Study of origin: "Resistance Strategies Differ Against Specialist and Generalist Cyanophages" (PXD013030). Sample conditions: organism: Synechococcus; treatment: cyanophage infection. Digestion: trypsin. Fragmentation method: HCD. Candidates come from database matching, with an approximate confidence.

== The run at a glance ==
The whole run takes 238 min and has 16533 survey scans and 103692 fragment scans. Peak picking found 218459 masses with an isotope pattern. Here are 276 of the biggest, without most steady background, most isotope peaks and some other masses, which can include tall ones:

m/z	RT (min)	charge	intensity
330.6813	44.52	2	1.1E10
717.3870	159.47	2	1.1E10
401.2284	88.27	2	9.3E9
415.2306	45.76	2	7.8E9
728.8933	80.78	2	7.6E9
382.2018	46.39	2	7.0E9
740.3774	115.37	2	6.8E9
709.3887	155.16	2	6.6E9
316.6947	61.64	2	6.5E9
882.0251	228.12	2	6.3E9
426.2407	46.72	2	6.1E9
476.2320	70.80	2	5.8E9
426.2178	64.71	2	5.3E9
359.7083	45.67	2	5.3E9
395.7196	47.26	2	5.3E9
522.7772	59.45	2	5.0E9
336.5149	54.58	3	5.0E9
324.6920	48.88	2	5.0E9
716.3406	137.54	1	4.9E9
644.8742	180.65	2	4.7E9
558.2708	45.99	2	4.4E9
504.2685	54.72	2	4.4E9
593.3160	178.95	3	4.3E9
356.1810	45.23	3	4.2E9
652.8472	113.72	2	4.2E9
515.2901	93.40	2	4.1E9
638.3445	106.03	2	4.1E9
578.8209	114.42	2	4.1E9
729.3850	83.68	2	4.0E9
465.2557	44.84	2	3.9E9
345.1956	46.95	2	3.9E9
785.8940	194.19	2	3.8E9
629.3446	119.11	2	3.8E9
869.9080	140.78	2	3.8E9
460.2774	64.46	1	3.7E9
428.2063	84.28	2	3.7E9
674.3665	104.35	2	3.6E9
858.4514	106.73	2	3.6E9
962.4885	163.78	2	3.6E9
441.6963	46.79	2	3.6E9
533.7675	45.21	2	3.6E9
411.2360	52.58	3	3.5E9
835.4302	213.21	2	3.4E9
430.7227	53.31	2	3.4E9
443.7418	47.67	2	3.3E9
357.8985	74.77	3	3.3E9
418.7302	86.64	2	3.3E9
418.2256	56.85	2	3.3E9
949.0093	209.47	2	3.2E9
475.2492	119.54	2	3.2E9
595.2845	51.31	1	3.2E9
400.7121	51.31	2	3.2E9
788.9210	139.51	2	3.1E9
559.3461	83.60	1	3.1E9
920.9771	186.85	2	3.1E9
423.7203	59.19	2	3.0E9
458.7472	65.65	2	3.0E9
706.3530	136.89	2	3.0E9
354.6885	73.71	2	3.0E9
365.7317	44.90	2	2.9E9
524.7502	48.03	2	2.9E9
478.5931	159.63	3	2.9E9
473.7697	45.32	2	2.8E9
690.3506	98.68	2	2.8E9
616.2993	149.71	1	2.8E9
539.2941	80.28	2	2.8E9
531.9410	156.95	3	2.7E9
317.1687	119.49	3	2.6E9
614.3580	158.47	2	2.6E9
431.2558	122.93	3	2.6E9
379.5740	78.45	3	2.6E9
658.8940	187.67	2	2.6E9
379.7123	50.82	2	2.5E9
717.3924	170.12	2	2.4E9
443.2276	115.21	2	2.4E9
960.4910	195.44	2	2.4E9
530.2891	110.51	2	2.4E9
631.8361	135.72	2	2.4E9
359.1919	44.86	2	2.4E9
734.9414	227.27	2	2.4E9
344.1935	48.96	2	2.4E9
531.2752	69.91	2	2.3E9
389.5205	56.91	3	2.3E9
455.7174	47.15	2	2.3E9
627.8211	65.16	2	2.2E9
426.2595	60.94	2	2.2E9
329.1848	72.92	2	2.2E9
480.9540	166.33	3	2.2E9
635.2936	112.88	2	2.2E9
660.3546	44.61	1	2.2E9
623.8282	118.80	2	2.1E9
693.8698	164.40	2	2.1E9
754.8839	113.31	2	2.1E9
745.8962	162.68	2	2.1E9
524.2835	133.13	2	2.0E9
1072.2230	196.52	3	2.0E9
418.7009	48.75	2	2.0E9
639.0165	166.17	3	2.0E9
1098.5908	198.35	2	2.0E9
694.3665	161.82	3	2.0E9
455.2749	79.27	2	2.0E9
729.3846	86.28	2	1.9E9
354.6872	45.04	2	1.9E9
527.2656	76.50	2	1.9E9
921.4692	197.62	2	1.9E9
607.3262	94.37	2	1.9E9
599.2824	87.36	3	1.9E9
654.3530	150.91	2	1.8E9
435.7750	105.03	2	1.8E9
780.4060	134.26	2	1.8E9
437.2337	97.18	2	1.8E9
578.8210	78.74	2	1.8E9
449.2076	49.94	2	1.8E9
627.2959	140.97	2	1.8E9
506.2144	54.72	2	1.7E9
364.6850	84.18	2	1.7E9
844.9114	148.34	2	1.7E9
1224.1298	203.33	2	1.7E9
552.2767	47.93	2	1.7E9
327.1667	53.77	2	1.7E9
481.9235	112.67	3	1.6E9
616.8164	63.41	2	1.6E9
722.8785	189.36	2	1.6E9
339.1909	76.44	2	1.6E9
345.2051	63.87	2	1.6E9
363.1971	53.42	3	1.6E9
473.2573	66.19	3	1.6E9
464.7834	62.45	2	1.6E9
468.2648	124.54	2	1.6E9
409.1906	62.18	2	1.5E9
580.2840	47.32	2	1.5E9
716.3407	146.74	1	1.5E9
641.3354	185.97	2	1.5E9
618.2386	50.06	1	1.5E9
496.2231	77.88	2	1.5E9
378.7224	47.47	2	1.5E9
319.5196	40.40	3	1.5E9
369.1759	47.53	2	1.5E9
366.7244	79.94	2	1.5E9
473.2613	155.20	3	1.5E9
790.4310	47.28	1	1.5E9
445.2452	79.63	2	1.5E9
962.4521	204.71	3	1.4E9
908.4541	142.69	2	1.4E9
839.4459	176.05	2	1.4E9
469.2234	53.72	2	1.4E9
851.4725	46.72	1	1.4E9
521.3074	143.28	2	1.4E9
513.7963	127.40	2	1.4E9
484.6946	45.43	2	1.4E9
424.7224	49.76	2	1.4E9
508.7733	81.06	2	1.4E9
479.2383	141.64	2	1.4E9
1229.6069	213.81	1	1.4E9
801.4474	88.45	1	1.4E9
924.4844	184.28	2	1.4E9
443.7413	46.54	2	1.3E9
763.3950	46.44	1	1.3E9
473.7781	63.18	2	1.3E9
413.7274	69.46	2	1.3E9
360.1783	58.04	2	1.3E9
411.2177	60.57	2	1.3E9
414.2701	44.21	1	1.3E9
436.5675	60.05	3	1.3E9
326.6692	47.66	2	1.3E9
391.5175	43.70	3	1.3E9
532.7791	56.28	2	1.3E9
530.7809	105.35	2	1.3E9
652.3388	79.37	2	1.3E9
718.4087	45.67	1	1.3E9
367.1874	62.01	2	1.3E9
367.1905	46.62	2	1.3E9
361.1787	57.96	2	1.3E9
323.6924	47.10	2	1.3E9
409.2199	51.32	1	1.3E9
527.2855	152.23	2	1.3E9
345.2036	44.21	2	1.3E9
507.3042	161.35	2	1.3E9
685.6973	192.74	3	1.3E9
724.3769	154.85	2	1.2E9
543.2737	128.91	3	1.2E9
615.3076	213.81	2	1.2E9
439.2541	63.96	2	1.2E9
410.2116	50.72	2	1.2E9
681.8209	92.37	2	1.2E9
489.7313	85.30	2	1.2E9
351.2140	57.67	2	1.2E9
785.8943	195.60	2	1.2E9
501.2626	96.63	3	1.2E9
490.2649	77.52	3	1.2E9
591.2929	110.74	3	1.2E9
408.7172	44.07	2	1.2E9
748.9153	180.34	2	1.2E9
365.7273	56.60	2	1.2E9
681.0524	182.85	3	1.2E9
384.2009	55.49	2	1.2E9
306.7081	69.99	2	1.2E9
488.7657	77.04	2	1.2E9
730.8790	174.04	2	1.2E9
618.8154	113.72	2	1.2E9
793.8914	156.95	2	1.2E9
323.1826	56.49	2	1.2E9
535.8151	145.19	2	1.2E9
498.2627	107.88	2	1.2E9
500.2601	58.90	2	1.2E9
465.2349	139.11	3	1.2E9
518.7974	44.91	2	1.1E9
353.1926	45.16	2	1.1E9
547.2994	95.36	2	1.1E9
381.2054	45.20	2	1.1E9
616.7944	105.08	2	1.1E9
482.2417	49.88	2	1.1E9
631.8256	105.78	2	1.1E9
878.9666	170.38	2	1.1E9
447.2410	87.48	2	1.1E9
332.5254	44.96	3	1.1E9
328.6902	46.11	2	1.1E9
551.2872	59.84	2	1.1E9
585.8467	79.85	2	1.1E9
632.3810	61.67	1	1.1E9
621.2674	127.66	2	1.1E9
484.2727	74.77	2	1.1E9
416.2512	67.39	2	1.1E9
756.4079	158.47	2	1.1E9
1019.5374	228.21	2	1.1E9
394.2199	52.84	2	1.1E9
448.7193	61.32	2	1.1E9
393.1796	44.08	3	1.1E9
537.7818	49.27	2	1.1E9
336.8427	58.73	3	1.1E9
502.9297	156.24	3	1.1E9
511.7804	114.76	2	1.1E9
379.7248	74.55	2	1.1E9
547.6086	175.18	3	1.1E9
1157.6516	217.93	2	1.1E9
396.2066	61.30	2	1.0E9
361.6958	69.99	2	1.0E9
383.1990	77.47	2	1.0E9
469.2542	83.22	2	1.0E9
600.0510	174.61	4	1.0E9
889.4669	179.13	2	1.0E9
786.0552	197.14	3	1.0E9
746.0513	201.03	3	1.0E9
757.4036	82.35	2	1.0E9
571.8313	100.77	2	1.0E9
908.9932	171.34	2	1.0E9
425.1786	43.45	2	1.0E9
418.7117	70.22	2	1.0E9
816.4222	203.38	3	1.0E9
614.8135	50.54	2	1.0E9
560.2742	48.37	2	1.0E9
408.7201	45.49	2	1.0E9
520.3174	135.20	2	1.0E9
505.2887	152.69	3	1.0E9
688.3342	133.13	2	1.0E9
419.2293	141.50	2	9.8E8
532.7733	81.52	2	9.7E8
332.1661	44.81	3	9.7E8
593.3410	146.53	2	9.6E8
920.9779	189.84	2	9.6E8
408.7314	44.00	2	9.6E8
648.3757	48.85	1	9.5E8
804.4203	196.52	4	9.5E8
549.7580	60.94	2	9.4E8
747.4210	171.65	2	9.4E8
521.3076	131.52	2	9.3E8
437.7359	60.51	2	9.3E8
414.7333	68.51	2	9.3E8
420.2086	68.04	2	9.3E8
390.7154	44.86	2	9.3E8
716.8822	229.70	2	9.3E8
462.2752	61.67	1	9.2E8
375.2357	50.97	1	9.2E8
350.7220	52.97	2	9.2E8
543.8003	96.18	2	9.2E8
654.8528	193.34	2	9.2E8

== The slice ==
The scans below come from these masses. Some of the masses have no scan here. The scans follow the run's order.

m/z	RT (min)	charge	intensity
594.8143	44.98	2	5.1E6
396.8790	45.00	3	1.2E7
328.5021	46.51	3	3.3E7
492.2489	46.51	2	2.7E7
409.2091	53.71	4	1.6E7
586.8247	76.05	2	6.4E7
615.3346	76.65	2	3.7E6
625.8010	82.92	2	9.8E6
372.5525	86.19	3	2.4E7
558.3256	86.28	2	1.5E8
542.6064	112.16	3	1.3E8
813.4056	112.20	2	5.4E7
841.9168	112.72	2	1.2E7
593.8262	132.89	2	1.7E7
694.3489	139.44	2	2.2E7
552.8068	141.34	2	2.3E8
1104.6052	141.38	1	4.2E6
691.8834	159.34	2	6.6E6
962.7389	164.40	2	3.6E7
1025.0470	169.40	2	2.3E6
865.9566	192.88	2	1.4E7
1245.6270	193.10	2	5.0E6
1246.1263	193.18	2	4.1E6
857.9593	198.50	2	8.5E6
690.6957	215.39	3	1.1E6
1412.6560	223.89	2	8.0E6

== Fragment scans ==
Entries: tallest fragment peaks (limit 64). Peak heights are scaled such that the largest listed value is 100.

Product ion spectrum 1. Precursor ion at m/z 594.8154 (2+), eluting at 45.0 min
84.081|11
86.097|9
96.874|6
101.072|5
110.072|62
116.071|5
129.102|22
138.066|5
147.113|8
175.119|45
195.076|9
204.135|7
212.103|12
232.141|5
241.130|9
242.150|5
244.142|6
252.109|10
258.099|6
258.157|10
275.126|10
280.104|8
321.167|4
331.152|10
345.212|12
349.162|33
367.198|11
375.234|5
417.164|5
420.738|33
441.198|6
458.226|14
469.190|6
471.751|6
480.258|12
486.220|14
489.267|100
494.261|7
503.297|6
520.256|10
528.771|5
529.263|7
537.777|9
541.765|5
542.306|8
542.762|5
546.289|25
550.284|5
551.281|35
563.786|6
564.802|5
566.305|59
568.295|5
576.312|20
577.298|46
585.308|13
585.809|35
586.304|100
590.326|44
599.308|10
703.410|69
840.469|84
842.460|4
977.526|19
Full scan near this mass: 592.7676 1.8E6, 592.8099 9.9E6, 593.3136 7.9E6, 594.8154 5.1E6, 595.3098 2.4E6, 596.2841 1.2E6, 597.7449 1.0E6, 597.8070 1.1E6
Interpreted peaks: 175.12 (y1); 375.23 (y3); 503.30 (y4); 590.33 (y5); 703.41 (y6); 840.47 (y7); 420.74 (y7++); 977.53 (y8); 489.27 (y8++); 546.29 (y9++); 212.10 (b2); 349.16 (b3); 486.22 (b4); 599.31 (b5); 458.23 (b8++); 480.26 (y8-H2O++); 537.78 (y9-NH3++); 195.08 (b2-NH3); 331.15 (b3-H2O); 469.19 (b4-NH3); 321.17 (a3); 585.81 (prec-H2O++); 586.30 (prec-NH3++); 252.11 (internal-NH); 275.13 (internal-HH); 86.10 (Imm-L/I); 101.07 (Imm-Q); 110.07 (Imm-H)
Matches:
* PNHHLSQTVR [very high]

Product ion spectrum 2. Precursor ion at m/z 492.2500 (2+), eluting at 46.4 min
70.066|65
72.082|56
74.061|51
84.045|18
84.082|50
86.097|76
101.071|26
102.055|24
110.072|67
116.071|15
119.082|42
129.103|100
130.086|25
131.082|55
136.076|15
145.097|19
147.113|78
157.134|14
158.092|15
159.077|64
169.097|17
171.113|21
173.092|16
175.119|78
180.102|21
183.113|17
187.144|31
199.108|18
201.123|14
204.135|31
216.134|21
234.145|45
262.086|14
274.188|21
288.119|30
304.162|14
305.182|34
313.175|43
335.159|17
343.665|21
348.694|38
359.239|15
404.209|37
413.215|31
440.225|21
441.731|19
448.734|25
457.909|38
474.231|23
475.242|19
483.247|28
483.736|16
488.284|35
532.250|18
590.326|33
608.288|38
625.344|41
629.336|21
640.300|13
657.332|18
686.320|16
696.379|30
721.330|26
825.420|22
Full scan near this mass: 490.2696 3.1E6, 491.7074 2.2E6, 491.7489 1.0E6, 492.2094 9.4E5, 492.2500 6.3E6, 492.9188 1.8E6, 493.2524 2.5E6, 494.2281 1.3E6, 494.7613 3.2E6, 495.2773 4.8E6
Interpreted peaks: 175.12 (y1); 359.24 (y3); 488.28 (y4); 625.34 (y5); 313.18 (y5++); 696.38 (y6); 348.69 (y6++); 825.42 (y7); 413.22 (y7++); 448.73 (y8++); 159.08 (b2); 288.12 (b3); 158.09 (y1-NH3); 404.21 (y7-H2O++); 440.23 (y8-NH3++); 131.08 (a2); 483.25 (prec-H2O++); 483.74 (prec-NH3++); 84.05 (Imm-E-H2O); 86.10 (Imm-L/I); 102.06 (Imm-E); 110.07 (Imm-H)
Matches:
* SAEAHELAR [very high]

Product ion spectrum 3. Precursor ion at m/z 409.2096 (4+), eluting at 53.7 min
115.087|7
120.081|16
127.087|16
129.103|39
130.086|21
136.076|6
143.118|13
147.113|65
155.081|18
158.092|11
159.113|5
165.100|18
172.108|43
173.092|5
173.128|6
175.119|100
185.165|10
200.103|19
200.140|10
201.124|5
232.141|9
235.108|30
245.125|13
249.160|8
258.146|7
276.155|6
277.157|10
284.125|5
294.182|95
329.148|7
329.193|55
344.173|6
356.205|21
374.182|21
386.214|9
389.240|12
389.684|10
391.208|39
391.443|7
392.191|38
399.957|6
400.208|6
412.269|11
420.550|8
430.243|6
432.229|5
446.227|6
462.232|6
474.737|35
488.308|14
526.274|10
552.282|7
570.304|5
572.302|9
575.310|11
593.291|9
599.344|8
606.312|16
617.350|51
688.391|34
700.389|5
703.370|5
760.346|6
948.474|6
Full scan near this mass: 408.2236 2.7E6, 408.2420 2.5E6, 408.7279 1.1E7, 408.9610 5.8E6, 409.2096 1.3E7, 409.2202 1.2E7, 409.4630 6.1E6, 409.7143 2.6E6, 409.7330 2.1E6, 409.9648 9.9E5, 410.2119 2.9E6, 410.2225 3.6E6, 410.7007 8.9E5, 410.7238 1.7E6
Interpreted peaks: 175.12 (y1); 232.14 (y2); 329.19 (y3); 165.10 (y3++); 430.24 (y4); 389.68 (b7++); 446.23 (b8++); 948.47 (b9); 474.74 (b9++); 158.09 (y1-NH3); 570.30 (y6-H2O); 760.35 (b7-H2O); 593.29 (b12-H2O++); 258.15 (internal-GSI); 284.13 (internal-EPG)
Matches:
* NHREPGSIGPGTTPGR selected as M+1 [high]

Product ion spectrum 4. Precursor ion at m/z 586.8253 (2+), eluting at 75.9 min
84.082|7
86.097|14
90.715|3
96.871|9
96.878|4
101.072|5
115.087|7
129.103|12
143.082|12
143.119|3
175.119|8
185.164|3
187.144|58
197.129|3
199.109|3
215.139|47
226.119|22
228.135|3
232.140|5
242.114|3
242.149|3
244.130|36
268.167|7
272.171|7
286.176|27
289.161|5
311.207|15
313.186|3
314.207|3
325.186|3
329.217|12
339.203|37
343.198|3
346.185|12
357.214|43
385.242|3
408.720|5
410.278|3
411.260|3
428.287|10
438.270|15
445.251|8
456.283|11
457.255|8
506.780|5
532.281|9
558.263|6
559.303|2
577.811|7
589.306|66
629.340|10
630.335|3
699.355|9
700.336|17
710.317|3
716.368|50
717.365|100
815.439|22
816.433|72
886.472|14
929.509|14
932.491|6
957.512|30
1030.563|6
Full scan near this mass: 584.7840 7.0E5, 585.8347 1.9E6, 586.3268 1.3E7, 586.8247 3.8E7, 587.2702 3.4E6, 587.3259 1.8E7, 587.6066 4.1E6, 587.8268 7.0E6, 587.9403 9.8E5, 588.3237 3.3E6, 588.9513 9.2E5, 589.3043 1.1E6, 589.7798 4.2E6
Interpreted peaks: 175.12 (y1); 232.14 (y2); 289.16 (y3); 346.19 (y4); 445.25 (y5); 532.28 (y6); 589.31 (y7); 717.37 (y8); 816.43 (y9); 408.72 (y9++); 929.51 (y10); 1030.56 (y11); 143.08 (b2); 244.13 (b3); 357.21 (b4); 456.28 (b5); 699.36 (y8-H2O); 700.34 (y8-NH3); 506.78 (y11-H2O++); 226.12 (b3-H2O); 339.20 (b4-H2O); 438.27 (b5-H2O); 115.09 (a2); 329.22 (a4); 428.29 (a5); 228.14 (internal-VQ); 314.21 (internal-TLV); 385.24 (internal-ATLV); 86.10 (Imm-L/I); 101.07 (Imm-Q)
Matches:
* AATLVQGSVGGGR [very high]
Probable co-eluting peptide: TLAAVSATGQPR, 2+, precursor 586.33. Ions: 215.14 (b2); 272.17 (y2); 286.18 (b3); 457.26 (y4); 629.34 (y6); 716.37 (y7); 815.44 (y8); 886.47 (y9); 957.51 (y10)

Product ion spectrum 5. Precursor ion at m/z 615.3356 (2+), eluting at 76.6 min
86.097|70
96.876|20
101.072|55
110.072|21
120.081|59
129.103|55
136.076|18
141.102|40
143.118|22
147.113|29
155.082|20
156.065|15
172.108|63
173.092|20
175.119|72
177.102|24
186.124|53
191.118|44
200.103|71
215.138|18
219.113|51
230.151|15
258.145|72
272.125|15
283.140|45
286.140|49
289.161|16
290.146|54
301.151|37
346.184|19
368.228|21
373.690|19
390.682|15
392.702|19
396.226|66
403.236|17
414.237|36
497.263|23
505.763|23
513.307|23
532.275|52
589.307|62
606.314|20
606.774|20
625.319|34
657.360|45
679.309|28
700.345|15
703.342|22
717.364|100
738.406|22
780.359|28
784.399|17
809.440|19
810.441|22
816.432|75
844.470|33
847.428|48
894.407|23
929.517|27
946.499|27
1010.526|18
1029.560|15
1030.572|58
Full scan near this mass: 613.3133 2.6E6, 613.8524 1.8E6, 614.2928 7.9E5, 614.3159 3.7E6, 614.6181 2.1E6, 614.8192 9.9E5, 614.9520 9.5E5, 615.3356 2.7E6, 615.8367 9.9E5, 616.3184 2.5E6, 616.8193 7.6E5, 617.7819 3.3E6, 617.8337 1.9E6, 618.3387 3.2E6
Relative to scan 4, this peptide measures about 57.02 Da heavier. Shared peaks include scan 4's y1, y3, y4, y7, y8, y9, y10 and y11. Shifted by that mass: that scan's b2 to 200.10, b3 to 301.15, b4 to 414.24, b5 to 513.31.
Interpreted peaks: 175.12 (y1); 289.16 (y3); 346.18 (y4); 589.31 (y7); 717.36 (y8); 816.43 (y9); 929.52 (y10); 1030.57 (y11); 200.10 (b2); 301.15 (b3); 414.24 (b4); 513.31 (b5); 700.35 (y8-NH3); 283.14 (b3-H2O); 396.23 (b4-H2O); 101.07 (a1); 172.11 (a2); 155.08 (internal-AT-H2O); 173.09 (internal-AT); 215.14 (internal-TL); 86.10 (Imm-L/I)
Matches:
* (cam)-AATLVQGSVGGGR [moderate]

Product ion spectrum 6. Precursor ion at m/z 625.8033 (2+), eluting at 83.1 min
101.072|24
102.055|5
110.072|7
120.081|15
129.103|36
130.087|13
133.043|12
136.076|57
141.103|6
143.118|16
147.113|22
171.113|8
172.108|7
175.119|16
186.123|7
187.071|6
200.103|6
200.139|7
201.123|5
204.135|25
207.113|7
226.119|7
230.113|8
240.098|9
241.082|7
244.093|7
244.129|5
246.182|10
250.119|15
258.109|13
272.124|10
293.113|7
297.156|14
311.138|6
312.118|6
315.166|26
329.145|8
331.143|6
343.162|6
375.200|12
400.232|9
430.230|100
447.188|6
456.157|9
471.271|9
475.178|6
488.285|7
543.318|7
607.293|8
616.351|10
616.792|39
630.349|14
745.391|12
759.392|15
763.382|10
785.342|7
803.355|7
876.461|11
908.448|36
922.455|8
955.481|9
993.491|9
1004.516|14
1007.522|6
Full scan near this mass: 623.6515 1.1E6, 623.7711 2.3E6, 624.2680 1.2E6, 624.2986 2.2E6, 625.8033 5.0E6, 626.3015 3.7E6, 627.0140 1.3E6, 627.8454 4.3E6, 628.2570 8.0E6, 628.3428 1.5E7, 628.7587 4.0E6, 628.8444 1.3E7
Interpreted peaks: 147.11 (y1); 430.23 (y3); 543.32 (y4); 630.35 (y5); 759.39 (y6); 922.46 (y7); 993.49 (y8); 258.11 (b2); 329.15 (b3); 129.10 (y1-H2O); 130.09 (y1-NH3); 315.17 (y2-H2O); 240.10 (b2-H2O); 241.08 (b2-NH3); 311.14 (b3-H2O); 312.12 (b3-NH3); 475.18 (b4-NH3); 803.36 (b7-H2O); 101.07 (a1); 230.11 (a2); 616.79 (prec-H2O++); 201.12 (internal-SI); 293.11 (internal-YE); 102.06 (Imm-E); 136.08 (Imm-Y)
Matches:
* QEAYESIPE(cam)K [moderate]

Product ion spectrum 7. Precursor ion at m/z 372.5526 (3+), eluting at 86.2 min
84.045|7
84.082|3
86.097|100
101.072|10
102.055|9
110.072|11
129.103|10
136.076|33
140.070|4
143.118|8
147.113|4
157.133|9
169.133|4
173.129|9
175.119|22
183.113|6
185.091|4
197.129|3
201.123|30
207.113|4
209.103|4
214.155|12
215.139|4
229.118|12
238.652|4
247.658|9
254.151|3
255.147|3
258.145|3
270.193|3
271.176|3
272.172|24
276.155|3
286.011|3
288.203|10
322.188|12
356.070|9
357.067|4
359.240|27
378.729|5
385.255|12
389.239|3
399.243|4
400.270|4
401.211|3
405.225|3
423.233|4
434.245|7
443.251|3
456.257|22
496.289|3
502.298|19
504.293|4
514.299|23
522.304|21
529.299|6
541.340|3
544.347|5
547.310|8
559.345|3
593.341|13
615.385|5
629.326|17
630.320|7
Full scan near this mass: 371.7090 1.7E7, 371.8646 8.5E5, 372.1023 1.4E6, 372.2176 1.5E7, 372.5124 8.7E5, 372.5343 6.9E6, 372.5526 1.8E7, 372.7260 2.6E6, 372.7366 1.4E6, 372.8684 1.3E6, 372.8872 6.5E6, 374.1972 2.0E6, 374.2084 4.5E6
Interpreted peaks: 147.11 (y1); 276.16 (y2); 389.24 (y3); 547.31 (y5); 270.19 (b2); 456.26 (b4); 129.10 (y1-H2O); 258.15 (y2-H2O); 529.30 (y5-H2O); 322.19 (y6-NH3++); 84.05 (Imm-E-H2O); 84.08 (Imm-K-NH3); 86.10 (Imm-L/I); 102.06 (Imm-E)
Matches:
* RIEGLGTIEK [very high]
Probable co-eluting peptide: LAHTVAYALR, 3+, precursor 372.22. Ions: 175.12 (y1); 288.20 (y2); 359.24 (y3); 423.23 (b4); 522.30 (b5); 593.34 (b6)

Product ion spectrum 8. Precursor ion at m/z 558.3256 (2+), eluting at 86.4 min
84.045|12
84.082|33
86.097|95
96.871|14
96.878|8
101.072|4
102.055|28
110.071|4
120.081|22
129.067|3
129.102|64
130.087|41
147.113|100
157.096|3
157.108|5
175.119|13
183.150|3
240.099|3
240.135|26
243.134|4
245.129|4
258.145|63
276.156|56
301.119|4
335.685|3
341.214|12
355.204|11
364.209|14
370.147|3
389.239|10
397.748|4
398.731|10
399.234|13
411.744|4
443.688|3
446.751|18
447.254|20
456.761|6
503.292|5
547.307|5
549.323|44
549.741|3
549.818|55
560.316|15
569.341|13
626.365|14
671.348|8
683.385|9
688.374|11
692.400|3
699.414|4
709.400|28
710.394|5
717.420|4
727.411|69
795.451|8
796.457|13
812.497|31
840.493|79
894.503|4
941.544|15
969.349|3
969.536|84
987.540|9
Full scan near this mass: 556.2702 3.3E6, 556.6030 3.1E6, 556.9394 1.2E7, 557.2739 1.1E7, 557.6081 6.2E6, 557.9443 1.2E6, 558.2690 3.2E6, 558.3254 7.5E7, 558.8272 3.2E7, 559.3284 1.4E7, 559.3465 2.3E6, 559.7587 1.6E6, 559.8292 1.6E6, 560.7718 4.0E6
The same neutral mass as scan 7, in a different charge state and at about the same time. The peaks in common include that scan's y1, y2, y3 and y5.
Interpreted peaks: 147.11 (y1); 276.16 (y2); 389.24 (y3); 547.31 (y5); 717.42 (y7); 399.23 (b3); 569.34 (b5); 626.37 (b6); 727.41 (b7); 364.21 (b7++); 840.49 (b8); 969.54 (b9); 129.10 (y1-H2O); 130.09 (y1-NH3); 258.15 (y2-H2O); 709.40 (b7-H2O); 355.20 (b7-H2O++); 411.74 (b8-H2O++); 699.41 (a7); 812.50 (a8); 941.54 (a9); 549.32 (prec-H2O++); 243.13 (internal-IE); 84.05 (Imm-E-H2O); 84.08 (Imm-K-NH3); 86.10 (Imm-L/I); 102.06 (Imm-E)
Matches:
* RIEGLGTIEK [very high]

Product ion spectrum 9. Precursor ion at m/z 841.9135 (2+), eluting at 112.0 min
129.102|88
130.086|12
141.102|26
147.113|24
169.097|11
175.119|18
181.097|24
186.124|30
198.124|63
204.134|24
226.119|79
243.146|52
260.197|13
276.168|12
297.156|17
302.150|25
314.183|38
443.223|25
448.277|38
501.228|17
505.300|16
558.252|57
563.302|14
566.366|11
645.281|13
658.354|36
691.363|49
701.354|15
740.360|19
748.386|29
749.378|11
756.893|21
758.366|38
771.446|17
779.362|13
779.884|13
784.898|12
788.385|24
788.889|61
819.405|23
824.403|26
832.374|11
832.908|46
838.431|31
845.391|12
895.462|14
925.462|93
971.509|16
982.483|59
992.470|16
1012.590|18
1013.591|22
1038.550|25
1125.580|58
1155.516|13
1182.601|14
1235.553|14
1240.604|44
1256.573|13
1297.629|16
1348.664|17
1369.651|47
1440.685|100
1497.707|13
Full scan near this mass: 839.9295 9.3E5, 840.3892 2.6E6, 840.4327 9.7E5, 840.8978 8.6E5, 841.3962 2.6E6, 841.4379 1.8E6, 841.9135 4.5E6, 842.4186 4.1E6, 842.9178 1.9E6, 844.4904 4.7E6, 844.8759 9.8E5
Interpreted peaks: 147.11 (y1); 260.20 (y2); 448.28 (y4); 563.30 (y5); 691.36 (y7); 838.43 (y8); 925.46 (y9); 1038.55 (y10); 1125.58 (y11); 1240.60 (y12); 1369.65 (y13); 1440.69 (y14); 784.90 (y15++); 243.15 (b2); 314.18 (b3); 443.22 (b4); 558.25 (b5); 645.28 (b6); 758.37 (b7); 992.47 (b9); 1235.55 (b12); 129.10 (y1-H2O); 130.09 (y1-NH3); 226.12 (b2-NH3); 297.16 (b3-NH3); 740.36 (b7-H2O); 832.91 (prec-H2O++)
Matches:
* (cam)-GKAEDSISFGADSTLK [high]

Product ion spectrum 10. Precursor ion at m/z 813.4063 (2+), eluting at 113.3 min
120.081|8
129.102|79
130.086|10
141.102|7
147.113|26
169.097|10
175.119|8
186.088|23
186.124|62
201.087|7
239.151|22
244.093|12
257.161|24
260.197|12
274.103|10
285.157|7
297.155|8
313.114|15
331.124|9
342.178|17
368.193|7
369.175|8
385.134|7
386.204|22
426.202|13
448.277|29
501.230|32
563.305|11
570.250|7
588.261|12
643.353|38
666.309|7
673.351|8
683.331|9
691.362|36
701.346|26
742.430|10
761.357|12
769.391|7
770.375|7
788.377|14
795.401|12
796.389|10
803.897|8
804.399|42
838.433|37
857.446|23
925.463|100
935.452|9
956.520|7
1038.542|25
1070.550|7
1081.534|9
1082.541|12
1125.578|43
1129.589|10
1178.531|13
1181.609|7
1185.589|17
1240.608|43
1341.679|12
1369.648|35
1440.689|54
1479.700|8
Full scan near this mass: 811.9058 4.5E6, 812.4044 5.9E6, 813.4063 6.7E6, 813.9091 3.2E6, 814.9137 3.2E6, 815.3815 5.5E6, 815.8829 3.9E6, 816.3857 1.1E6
Against scan 9, this peptide measures about 57.01 Da lighter. Shared peaks include that scan's y7, y8, y9, y10, y11, y12, y13 and y14. Shifted by that mass: that scan's b3 to 257.16, b4 to 386.20, b5 to 501.23, b6 to 588.26, b7 to 701.35.
Interpreted peaks: 147.11 (y1); 260.20 (y2); 448.28 (y4); 563.31 (y5); 691.36 (y7); 838.43 (y8); 925.46 (y9); 1038.54 (y10); 1125.58 (y11); 1240.61 (y12); 1369.65 (y13); 1440.69 (y14); 186.12 (b2); 257.16 (b3); 386.20 (b4); 501.23 (b5); 588.26 (b6); 701.35 (b7); 788.38 (b8); 935.45 (b9); 1178.53 (b12); 1479.70 (b15); 129.10 (y1-H2O); 130.09 (y1-NH3); 673.35 (y7-H2O); 169.10 (b2-NH3); 239.15 (b3-H2O); 368.19 (b4-H2O); 369.18 (b4-NH3); 570.25 (b6-H2O); 683.33 (b7-H2O); 770.38 (b8-H2O); 804.40 (prec-H2O++); 201.09 (internal-AE); 244.09 (internal-GAD); 274.10 (internal-ADS); 331.12 (internal-GADS); 120.08 (Imm-F)
Matches:
* GKAEDSISFGADSTLK [very high]

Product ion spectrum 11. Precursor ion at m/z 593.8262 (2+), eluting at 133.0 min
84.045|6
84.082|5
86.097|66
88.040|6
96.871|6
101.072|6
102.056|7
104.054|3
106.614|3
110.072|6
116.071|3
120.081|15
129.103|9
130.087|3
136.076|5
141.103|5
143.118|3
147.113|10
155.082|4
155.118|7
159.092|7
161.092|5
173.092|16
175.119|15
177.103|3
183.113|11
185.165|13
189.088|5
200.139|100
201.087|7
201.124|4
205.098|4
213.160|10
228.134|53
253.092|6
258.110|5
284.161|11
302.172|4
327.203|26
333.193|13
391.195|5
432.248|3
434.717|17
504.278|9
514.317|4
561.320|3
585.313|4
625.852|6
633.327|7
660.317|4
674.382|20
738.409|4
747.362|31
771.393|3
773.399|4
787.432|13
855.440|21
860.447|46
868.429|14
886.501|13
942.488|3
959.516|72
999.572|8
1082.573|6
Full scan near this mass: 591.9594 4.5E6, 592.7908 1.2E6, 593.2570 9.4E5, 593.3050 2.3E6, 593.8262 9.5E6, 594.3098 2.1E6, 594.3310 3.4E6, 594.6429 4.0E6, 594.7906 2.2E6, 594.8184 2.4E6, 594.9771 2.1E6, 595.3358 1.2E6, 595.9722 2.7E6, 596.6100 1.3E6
Interpreted peaks: 175.12 (y1); 391.20 (y3); 504.28 (y4); 747.36 (y6); 860.45 (y7); 959.52 (y8); 228.13 (b2); 327.20 (b3); 942.49 (y8-NH3); 200.14 (a2); 585.31 (prec-NH3++); 183.11 (internal-IS-H2O); 185.17 (internal-IV-CO); 201.12 (internal-IS); 213.16 (internal-IV); 84.05 (Imm-E-H2O); 86.10 (Imm-L/I); 102.06 (Imm-E)
Matches:
* NIVLNEISER [very high]
Probable co-eluting peptide: STLVNQLVGEK, 2+, precursor 594.34. Ions: 147.11 (y1); 189.09 (b2); 302.17 (b3); 432.25 (y4); 787.43 (y7); 886.50 (y8)

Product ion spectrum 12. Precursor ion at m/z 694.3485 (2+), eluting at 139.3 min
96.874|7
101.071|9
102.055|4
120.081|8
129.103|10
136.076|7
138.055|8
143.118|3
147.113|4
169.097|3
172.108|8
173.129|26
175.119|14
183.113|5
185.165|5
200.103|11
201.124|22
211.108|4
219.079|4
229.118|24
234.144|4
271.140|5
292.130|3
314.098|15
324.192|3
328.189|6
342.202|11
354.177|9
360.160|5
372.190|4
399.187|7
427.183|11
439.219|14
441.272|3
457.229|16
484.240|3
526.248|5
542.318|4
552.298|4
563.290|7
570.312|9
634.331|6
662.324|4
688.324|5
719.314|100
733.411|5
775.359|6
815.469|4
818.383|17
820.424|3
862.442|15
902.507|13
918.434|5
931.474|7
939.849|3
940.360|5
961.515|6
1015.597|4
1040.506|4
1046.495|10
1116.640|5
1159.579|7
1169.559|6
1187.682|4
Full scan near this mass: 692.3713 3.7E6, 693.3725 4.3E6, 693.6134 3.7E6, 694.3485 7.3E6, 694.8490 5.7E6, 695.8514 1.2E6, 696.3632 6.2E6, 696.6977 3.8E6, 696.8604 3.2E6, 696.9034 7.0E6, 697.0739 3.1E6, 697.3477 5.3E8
Interpreted peaks: 175.12 (y1); 719.31 (y6); 360.16 (y6++); 818.38 (y7); 931.47 (y8); 1046.50 (y9); 1159.58 (y10); 229.12 (b2); 342.20 (b3); 457.23 (b4); 570.31 (b5); 211.11 (b2-H2O); 324.19 (b3-H2O); 439.22 (b4-H2O); 552.30 (b5-H2O); 102.06 (a1); 201.12 (a2); 542.32 (a5); 169.10 (internal-PA); 328.19 (internal-VLD); 441.27 (internal-VLDL)
Matches:
* EVLDLVPASC(cam)ER [very high]

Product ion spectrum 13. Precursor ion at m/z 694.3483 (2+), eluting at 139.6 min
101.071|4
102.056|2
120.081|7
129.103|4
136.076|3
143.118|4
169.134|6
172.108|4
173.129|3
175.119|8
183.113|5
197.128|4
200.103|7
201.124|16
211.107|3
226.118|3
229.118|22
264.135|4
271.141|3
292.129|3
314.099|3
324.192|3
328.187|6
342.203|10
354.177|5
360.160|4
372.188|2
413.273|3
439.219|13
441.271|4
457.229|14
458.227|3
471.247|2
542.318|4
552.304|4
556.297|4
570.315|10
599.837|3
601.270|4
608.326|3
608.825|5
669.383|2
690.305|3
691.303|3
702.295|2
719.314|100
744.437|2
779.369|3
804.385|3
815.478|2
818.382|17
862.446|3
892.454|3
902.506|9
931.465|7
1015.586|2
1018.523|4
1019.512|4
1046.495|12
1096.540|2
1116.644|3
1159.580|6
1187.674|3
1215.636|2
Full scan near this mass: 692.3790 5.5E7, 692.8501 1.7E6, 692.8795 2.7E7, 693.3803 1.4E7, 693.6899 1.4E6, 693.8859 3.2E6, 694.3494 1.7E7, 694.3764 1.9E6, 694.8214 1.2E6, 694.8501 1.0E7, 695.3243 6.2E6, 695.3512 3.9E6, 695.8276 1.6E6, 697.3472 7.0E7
The same precursor as scan 12 and at about the same time. Shared peaks include that scan's b5, y1, y6, y6++, y7, y8, y9 and y10.
Interpreted peaks: 175.12 (y1); 719.31 (y6); 360.16 (y6++); 818.38 (y7); 931.47 (y8); 1046.50 (y9); 1159.58 (y10); 229.12 (b2); 342.20 (b3); 457.23 (b4); 570.32 (b5); 669.38 (b6); 702.30 (y6-NH3); 211.11 (b2-H2O); 324.19 (b3-H2O); 439.22 (b4-H2O); 552.30 (b5-H2O); 102.06 (a1); 201.12 (a2); 542.32 (a5); 169.13 (internal-VP-CO); 197.13 (internal-VP); 328.19 (internal-VLD); 441.27 (internal-VLDL)
Matches:
* EVLDLVPASC(cam)ER [very high]

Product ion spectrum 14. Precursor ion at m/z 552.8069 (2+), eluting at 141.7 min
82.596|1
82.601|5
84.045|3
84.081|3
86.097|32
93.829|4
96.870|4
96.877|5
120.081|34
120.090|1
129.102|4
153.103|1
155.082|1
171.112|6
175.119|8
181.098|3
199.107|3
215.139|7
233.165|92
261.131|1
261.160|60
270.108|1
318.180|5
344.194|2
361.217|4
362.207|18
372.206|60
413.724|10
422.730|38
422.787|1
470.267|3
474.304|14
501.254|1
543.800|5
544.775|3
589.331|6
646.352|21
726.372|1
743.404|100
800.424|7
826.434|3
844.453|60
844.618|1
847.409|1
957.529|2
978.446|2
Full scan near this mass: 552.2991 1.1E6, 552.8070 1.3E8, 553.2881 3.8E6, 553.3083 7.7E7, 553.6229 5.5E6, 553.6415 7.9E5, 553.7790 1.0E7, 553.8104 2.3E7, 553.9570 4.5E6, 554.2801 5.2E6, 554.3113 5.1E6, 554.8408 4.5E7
Interpreted peaks: 175.12 (y1); 361.22 (y3); 474.30 (y4); 589.33 (y5); 646.35 (y6); 743.40 (y7); 372.21 (y7++); 844.45 (y8); 422.73 (y8++); 957.53 (y9); 261.16 (b2); 362.21 (b3); 826.43 (y8-H2O); 413.72 (y8-H2O++); 470.27 (y9-H2O++); 344.19 (b3-H2O); 233.17 (a2); 543.80 (prec-H2O++); 155.08 (internal-PG); 171.11 (internal-TP-CO); 181.10 (internal-TP-H2O); 199.11 (internal-TP); 215.14 (internal-IT); 270.11 (internal-PGD); 86.10 (Imm-L/I); 120.08 (Imm-F)
Matches:
* FITPGDLSVR [very high]

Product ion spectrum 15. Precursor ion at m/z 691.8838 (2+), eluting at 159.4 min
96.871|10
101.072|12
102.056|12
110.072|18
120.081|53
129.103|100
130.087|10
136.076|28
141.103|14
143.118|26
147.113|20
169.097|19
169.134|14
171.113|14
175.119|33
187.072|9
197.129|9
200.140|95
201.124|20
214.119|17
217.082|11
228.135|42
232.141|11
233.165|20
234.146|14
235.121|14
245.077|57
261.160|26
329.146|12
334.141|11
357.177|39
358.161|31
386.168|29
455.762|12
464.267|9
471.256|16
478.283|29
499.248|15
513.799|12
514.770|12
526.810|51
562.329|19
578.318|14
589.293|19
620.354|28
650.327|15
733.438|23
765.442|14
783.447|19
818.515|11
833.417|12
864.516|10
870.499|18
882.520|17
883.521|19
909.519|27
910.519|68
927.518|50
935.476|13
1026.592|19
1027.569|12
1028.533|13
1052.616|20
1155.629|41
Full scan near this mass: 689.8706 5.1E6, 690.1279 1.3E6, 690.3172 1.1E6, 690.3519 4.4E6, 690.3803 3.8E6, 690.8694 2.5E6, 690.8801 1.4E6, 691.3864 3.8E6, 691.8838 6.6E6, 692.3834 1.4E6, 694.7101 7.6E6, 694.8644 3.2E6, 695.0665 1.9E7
Interpreted peaks: 175.12 (y1); 232.14 (y2); 620.35 (y5); 733.44 (y6); 870.50 (y7); 927.52 (y8); 464.27 (y8++); 1026.59 (y9); 513.80 (y9++); 1155.63 (y10); 578.32 (y10++); 228.14 (b2); 357.18 (b3); 650.33 (b6); 200.14 (a2); 101.07 (Imm-Q); 102.06 (Imm-E); 110.07 (Imm-H); 120.08 (Imm-F)
Matches:
* (cam)-GIEVGHIFQLGR [moderate]

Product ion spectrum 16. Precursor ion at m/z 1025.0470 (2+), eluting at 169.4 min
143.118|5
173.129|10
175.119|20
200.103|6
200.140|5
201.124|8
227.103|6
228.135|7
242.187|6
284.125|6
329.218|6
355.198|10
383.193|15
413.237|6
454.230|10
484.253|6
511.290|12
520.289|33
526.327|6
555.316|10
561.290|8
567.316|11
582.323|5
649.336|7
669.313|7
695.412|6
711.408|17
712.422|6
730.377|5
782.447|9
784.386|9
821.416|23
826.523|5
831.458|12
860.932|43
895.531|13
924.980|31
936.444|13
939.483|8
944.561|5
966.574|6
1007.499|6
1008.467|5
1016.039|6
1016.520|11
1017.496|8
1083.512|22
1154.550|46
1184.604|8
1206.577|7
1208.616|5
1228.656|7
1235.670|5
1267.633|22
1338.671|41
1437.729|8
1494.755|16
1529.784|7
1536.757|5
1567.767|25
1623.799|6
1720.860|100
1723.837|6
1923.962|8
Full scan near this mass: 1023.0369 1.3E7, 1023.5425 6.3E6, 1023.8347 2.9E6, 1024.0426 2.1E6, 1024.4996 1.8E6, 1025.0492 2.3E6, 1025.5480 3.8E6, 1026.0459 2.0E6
Interpreted peaks: 175.12 (y1); 520.29 (y4); 649.34 (y5); 821.42 (y7); 936.44 (y8); 1083.51 (y9); 1154.55 (y10); 1267.63 (y11); 1338.67 (y12); 1437.73 (y13); 1494.76 (y14); 1623.80 (y15); 1720.86 (y16); 860.93 (y16++); 924.98 (y17++); 201.12 (b2); 329.22 (b3); 555.32 (b5); 711.41 (b7); 782.45 (b8); 895.53 (b9); 966.57 (b10); 1228.66 (b12); 1529.78 (b15); 173.13 (a2); 1016.04 (prec-H2O++); 1016.52 (prec-NH3++); 227.10 (internal-PE); 228.14 (internal-GVA); 242.19 (internal-LK); 284.13 (internal-PEG); 355.20 (internal-KPE); 383.19 (internal-PEGV); 454.23 (internal-PEGVA); 567.32 (internal-PEGVAI)
Matches:
* SLKPEGVAIAFDTAEPTFR [high]

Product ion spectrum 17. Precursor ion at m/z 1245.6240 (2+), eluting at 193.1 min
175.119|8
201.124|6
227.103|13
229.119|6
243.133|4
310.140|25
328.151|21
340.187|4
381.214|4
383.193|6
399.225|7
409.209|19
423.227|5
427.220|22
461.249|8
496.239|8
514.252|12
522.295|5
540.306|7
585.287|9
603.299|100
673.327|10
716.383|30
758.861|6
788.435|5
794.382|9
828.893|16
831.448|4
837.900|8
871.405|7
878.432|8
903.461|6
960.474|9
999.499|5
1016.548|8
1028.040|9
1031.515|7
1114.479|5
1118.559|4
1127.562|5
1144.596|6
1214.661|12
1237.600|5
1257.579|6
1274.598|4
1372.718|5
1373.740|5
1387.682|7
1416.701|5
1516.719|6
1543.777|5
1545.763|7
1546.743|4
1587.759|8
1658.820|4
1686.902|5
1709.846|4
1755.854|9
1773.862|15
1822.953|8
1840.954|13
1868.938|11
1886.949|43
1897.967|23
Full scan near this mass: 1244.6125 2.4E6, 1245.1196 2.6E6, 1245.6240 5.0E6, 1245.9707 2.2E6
Interpreted peaks: 603.30 (y6); 716.38 (y7); 229.12 (b2); 871.41 (b8); 999.50 (b9); 1127.56 (b10); 1274.60 (b11); 1387.68 (b12); 1516.72 (b13); 758.86 (b13++); 1587.76 (b14); 794.38 (b14++); 837.90 (b15++); 1773.86 (b16); 1886.95 (b17); 585.29 (y6-H2O); 1897.97 (y18-CH4SO); 1257.58 (b11-NH3); 828.89 (b15-H2O++); 1755.85 (b16-H2O); 878.43 (b16-H2O++); 1822.95 (b17-CH4SO); 1868.94 (b17-H2O); 201.12 (a2); 227.10 (internal-PE); 243.13 (internal-IE); 310.14 (internal-PET-H2O); 328.15 (internal-PET); 340.19 (internal-LPE); 399.23 (internal-VIEG); 427.22 (internal-PETV); 514.25 (internal-PETVS)
Matches:
* EVIEGDDLKQM(ox)LEASVLPETVSA selected as M+1 [very high]

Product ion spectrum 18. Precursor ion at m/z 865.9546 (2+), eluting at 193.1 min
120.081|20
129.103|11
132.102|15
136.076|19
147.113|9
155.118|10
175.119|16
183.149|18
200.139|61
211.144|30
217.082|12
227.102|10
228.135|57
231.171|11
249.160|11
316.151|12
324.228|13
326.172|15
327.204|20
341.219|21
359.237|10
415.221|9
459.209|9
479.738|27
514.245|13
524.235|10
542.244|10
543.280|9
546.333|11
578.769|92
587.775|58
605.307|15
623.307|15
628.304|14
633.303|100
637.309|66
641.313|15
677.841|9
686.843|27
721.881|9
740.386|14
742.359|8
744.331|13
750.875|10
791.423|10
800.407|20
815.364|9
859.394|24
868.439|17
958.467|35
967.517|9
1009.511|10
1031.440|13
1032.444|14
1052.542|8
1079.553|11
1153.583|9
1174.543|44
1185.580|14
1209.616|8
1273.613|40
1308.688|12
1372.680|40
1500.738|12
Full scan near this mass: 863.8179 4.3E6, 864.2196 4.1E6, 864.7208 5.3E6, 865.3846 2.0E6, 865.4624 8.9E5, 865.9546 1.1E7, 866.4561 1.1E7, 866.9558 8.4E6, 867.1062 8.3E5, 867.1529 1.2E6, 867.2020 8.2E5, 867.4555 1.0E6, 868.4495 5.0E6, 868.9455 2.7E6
Interpreted peaks: 132.10 (y1); 231.17 (y2); 633.30 (b5); 859.39 (b7); 958.47 (b8); 479.74 (b8++); 1174.54 (b10); 587.78 (b10++); 1273.61 (b11); 637.31 (b11++); 1372.68 (b12); 686.84 (b12++); 1500.74 (b13); 750.88 (b13++); 800.41 (b14++); 341.22 (y3-H2O); 514.25 (b9-H2O++); 578.77 (b10-H2O++); 1209.62 (b11-CH4SO); 628.30 (b11-H2O++); 1308.69 (b12-CH4SO); 677.84 (b12-H2O++); 742.36 (b13-NH3++); 605.31 (a5); 183.15 (internal-IP-CO); 200.14 (internal-VQ-CO); 211.14 (internal-IP); 217.08 (internal-ES); 227.10 (internal-PE); 228.14 (internal-VQ); 316.15 (internal-EVS); 326.17 (internal-PEV); 327.20 (internal-VVQ); 415.22 (internal-VSEV); 542.24 (internal-PEVSE); 641.31 (internal-PEVSEV)
Matches:
* M(ox)RESIPEVSEVVQVL [very high]

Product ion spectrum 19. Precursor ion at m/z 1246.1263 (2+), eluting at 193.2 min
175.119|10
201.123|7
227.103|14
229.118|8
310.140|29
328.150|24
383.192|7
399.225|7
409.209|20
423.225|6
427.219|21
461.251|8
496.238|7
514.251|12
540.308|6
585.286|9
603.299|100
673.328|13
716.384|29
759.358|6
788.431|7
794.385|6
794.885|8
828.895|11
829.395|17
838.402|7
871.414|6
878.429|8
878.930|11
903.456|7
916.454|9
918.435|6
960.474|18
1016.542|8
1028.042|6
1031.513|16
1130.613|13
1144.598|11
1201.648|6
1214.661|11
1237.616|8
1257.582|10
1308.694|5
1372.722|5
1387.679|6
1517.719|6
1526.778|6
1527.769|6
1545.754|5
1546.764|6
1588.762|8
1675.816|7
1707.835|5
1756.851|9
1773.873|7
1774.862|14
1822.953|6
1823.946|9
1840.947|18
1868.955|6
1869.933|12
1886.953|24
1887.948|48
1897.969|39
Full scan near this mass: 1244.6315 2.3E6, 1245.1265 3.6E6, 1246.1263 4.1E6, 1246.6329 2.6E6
Interpreted peaks: 603.30 (y6); 716.38 (y7); 229.12 (b2); 871.41 (b8); 1387.68 (b12); 794.39 (b14++); 1773.87 (b16); 1886.95 (b17); 585.29 (y6-H2O); 1897.97 (y18-CH4SO); 1257.58 (b11-NH3); 828.90 (b15-H2O++); 829.40 (b15-NH3++); 1756.85 (b16-NH3); 878.43 (b16-H2O++); 878.93 (b16-NH3++); 1822.95 (b17-CH4SO); 1868.96 (b17-H2O); 1869.93 (b17-NH3); 201.12 (a2); 310.14 (internal-PET-H2O); 328.15 (internal-PET); 399.23 (internal-VIEG); 427.22 (internal-PETV); 514.25 (internal-PETVS); 794.89 (b14++ M+1); 1774.86 (b16 M+1); 1823.95 (b17-CH4SO M+1); 1887.95 (b17 M+1)
Matches:
* EVIEGDDLKQM(ox)LEASVLPETVSA selected as M+2 [moderate]
* EVIEGDDLKQ(deam)M(ox)LEASVLPETVSA selected as M+1 [very low]

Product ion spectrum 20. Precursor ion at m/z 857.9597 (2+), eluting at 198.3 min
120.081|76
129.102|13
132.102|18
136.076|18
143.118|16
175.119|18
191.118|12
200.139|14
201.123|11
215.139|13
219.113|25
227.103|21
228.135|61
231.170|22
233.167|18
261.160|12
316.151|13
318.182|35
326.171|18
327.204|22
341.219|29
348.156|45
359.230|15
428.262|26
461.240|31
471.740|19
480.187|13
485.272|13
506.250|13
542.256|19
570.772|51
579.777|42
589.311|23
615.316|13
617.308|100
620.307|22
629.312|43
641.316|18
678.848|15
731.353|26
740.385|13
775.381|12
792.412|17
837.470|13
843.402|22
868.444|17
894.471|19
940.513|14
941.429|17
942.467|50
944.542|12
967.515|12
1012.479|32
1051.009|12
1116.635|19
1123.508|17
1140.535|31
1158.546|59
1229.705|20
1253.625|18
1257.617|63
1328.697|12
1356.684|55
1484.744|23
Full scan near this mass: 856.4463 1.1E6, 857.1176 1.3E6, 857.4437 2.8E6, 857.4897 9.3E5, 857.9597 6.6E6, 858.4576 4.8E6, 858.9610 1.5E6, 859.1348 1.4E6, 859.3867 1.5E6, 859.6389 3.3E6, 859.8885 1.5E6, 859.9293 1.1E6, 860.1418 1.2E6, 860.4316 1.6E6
Against scan 18, this peptide measures about 15.99 Da lighter. Recurring here: that scan's y1 and y2. Shifted by that mass, divided by the ion's charge: scan 18's b5 to 617.31, b7 to 843.40, b8 to 942.47, b8++ to 471.74, b10 to 1158.55.
Interpreted peaks: 132.10 (y1); 231.17 (y2); 359.23 (y3); 617.31 (b5); 843.40 (b7); 942.47 (b8); 471.74 (b8++); 1158.55 (b10); 579.78 (b10++); 1257.62 (b11); 629.31 (b11++); 1356.68 (b12); 678.85 (b12++); 1484.74 (b13); 792.41 (b14++); 341.22 (y3-H2O); 1012.48 (b9-NH3); 506.25 (b9-H2O++); 1140.54 (b10-H2O); 570.77 (b10-H2O++); 620.31 (b11-H2O++); 589.31 (a5); 1328.70 (a12); 200.14 (internal-VQ-CO); 201.12 (internal-SI); 227.10 (internal-PE); 228.14 (internal-VQ); 316.15 (internal-EVS); 326.17 (internal-PEV); 327.20 (internal-VVQ); 641.32 (internal-PEVSEV)
Matches:
* MRESIPEVSEVVQVL [very high]

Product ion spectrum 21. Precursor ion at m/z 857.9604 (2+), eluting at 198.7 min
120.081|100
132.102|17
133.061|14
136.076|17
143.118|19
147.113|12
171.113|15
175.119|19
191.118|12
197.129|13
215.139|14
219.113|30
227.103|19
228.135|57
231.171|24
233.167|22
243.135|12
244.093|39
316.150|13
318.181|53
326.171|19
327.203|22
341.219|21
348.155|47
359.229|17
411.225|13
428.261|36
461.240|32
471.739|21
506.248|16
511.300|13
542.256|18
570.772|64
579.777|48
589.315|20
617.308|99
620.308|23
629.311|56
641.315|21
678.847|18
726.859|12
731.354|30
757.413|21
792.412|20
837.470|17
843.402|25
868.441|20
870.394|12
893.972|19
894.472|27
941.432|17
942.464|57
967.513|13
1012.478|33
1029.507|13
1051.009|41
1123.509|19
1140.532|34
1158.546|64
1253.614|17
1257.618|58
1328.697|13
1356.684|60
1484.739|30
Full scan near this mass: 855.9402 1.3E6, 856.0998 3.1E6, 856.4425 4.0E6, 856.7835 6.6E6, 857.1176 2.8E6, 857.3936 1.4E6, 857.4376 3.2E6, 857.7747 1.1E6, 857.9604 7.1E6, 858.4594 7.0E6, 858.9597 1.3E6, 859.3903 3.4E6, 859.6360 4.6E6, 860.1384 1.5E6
The same precursor as scan 20 and at about the same time. The peaks in common include that scan's b11++, b12, b12++, b13, b14++, y1, y2 and y3.
Interpreted peaks: 132.10 (y1); 231.17 (y2); 359.23 (y3); 617.31 (b5); 843.40 (b7); 942.46 (b8); 471.74 (b8++); 1029.51 (b9); 1158.55 (b10); 579.78 (b10++); 1257.62 (b11); 629.31 (b11++); 1356.68 (b12); 678.85 (b12++); 1484.74 (b13); 792.41 (b14++); 341.22 (y3-H2O); 1012.48 (b9-NH3); 506.25 (b9-H2O++); 1140.53 (b10-H2O); 570.77 (b10-H2O++); 620.31 (b11-H2O++); 589.32 (a5); 1328.70 (a12); 227.10 (internal-PE); 228.14 (internal-VQ); 316.15 (internal-EVS); 326.17 (internal-PEV); 327.20 (internal-VVQ); 641.32 (internal-PEVSEV)
Matches:
* MRESIPEVSEVVQVL [very high]
Probable co-eluting peptide: FAELIQAADNVMTYK, 2+, precursor 857.43. Ions: 147.11 (y1); 219.11 (b2); 348.16 (b3); 411.23 (y3); 461.24 (b4); 1253.61 (y11)

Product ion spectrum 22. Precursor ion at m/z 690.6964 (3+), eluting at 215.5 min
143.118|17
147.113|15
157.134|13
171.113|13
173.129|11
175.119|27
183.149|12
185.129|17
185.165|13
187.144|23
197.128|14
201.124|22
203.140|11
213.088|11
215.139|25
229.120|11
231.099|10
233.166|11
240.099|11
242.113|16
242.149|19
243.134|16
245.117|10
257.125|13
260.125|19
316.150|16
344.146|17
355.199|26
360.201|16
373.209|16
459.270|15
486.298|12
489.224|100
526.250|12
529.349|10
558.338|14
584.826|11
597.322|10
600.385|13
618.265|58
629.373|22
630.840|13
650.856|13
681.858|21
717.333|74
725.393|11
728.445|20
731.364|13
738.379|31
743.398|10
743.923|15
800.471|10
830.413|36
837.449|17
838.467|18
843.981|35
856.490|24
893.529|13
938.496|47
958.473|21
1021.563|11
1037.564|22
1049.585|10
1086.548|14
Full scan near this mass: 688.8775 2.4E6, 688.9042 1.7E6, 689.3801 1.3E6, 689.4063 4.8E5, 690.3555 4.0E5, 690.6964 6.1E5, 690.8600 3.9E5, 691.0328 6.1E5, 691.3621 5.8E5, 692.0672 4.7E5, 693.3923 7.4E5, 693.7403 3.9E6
Interpreted peaks: 175.12 (y1); 489.22 (y4); 245.12 (y4++); 618.27 (y5); 717.33 (y6); 830.41 (y7); 958.47 (y8); 1086.55 (y9); 260.13 (b3); 373.21 (b4); 486.30 (b5); 743.40 (b7); 856.49 (b8); 242.11 (b3-H2O); 355.20 (b4-H2O); 597.32 (b6-H2O); 725.39 (b7-H2O); 838.47 (b8-H2O); 187.14 (internal-TL-CO); 197.13 (internal-TL-H2O); 201.12 (internal-VE-CO); 215.14 (internal-TL); 229.12 (internal-VE); 242.15 (internal-QL); 243.13 (internal-LE); 257.13 (internal-QQ)
Matches:
* SATLLEQLQQQLVEPGC(cam)R [very high]

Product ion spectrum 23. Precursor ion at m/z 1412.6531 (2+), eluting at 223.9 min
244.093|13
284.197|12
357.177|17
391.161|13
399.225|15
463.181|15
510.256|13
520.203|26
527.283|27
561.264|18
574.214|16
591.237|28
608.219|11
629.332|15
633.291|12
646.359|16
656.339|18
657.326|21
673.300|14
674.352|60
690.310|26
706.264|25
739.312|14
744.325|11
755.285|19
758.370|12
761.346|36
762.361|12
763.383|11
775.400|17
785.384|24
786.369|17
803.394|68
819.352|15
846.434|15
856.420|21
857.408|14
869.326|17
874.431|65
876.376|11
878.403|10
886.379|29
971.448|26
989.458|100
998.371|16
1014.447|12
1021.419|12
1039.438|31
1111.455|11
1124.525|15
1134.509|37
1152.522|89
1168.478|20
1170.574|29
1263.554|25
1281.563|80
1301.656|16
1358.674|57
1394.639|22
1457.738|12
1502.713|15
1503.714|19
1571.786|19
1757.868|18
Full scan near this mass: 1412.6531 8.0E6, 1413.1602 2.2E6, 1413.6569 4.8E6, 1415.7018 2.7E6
Interpreted peaks: 763.38 (y6); 878.40 (y7); 1301.66 (y11); 1358.67 (y12); 1457.74 (y13); 1571.79 (y14); 1757.87 (y15)
Matches:
* SIGEYC(cam)EN(deam)IWNVGPLNVDITC(cam)DVR [moderate]
* SIGEYC(cam)ENIWNVGPLNVDITC(cam)DVR selected as M+1 [very low]

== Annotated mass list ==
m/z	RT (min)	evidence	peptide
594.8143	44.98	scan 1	PNHHLSQTVR
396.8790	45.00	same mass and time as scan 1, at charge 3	PNHHLSQTVR
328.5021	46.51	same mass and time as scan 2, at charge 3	SAEAHELAR
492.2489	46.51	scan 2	SAEAHELAR
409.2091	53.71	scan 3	NHREPGSIGPGTTPGR selected as M+1
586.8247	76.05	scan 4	AATLVQGSVGGGR
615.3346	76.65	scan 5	(cam)-AATLVQGSVGGGR (uncertain)
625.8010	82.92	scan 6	QEAYESIPE(cam)K (uncertain)
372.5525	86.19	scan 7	RIEGLGTIEK
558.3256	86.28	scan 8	RIEGLGTIEK
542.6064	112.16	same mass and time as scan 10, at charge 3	GKAEDSISFGADSTLK
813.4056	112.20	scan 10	GKAEDSISFGADSTLK
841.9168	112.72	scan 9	(cam)-GKAEDSISFGADSTLK
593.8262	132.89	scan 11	NIVLNEISER
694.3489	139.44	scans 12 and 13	EVLDLVPASC(cam)ER
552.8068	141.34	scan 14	FITPGDLSVR
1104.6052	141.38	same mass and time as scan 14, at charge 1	FITPGDLSVR
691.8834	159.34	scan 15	(cam)-GIEVGHIFQLGR (uncertain)
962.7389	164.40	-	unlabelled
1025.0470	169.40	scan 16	SLKPEGVAIAFDTAEPTFR
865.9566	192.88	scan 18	M(ox)RESIPEVSEVVQVL
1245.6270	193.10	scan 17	EVIEGDDLKQM(ox)LEASVLPETVSA selected as M+1
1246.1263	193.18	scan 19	EVIEGDDLKQM(ox)LEASVLPETVSA selected as M+2 (uncertain)
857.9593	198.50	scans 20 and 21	MRESIPEVSEVVQVL
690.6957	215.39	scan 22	SATLLEQLQQQLVEPGC(cam)R
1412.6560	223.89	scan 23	SIGEYC(cam)EN(deam)IWNVGPLNVDITC(cam)DVR (uncertain)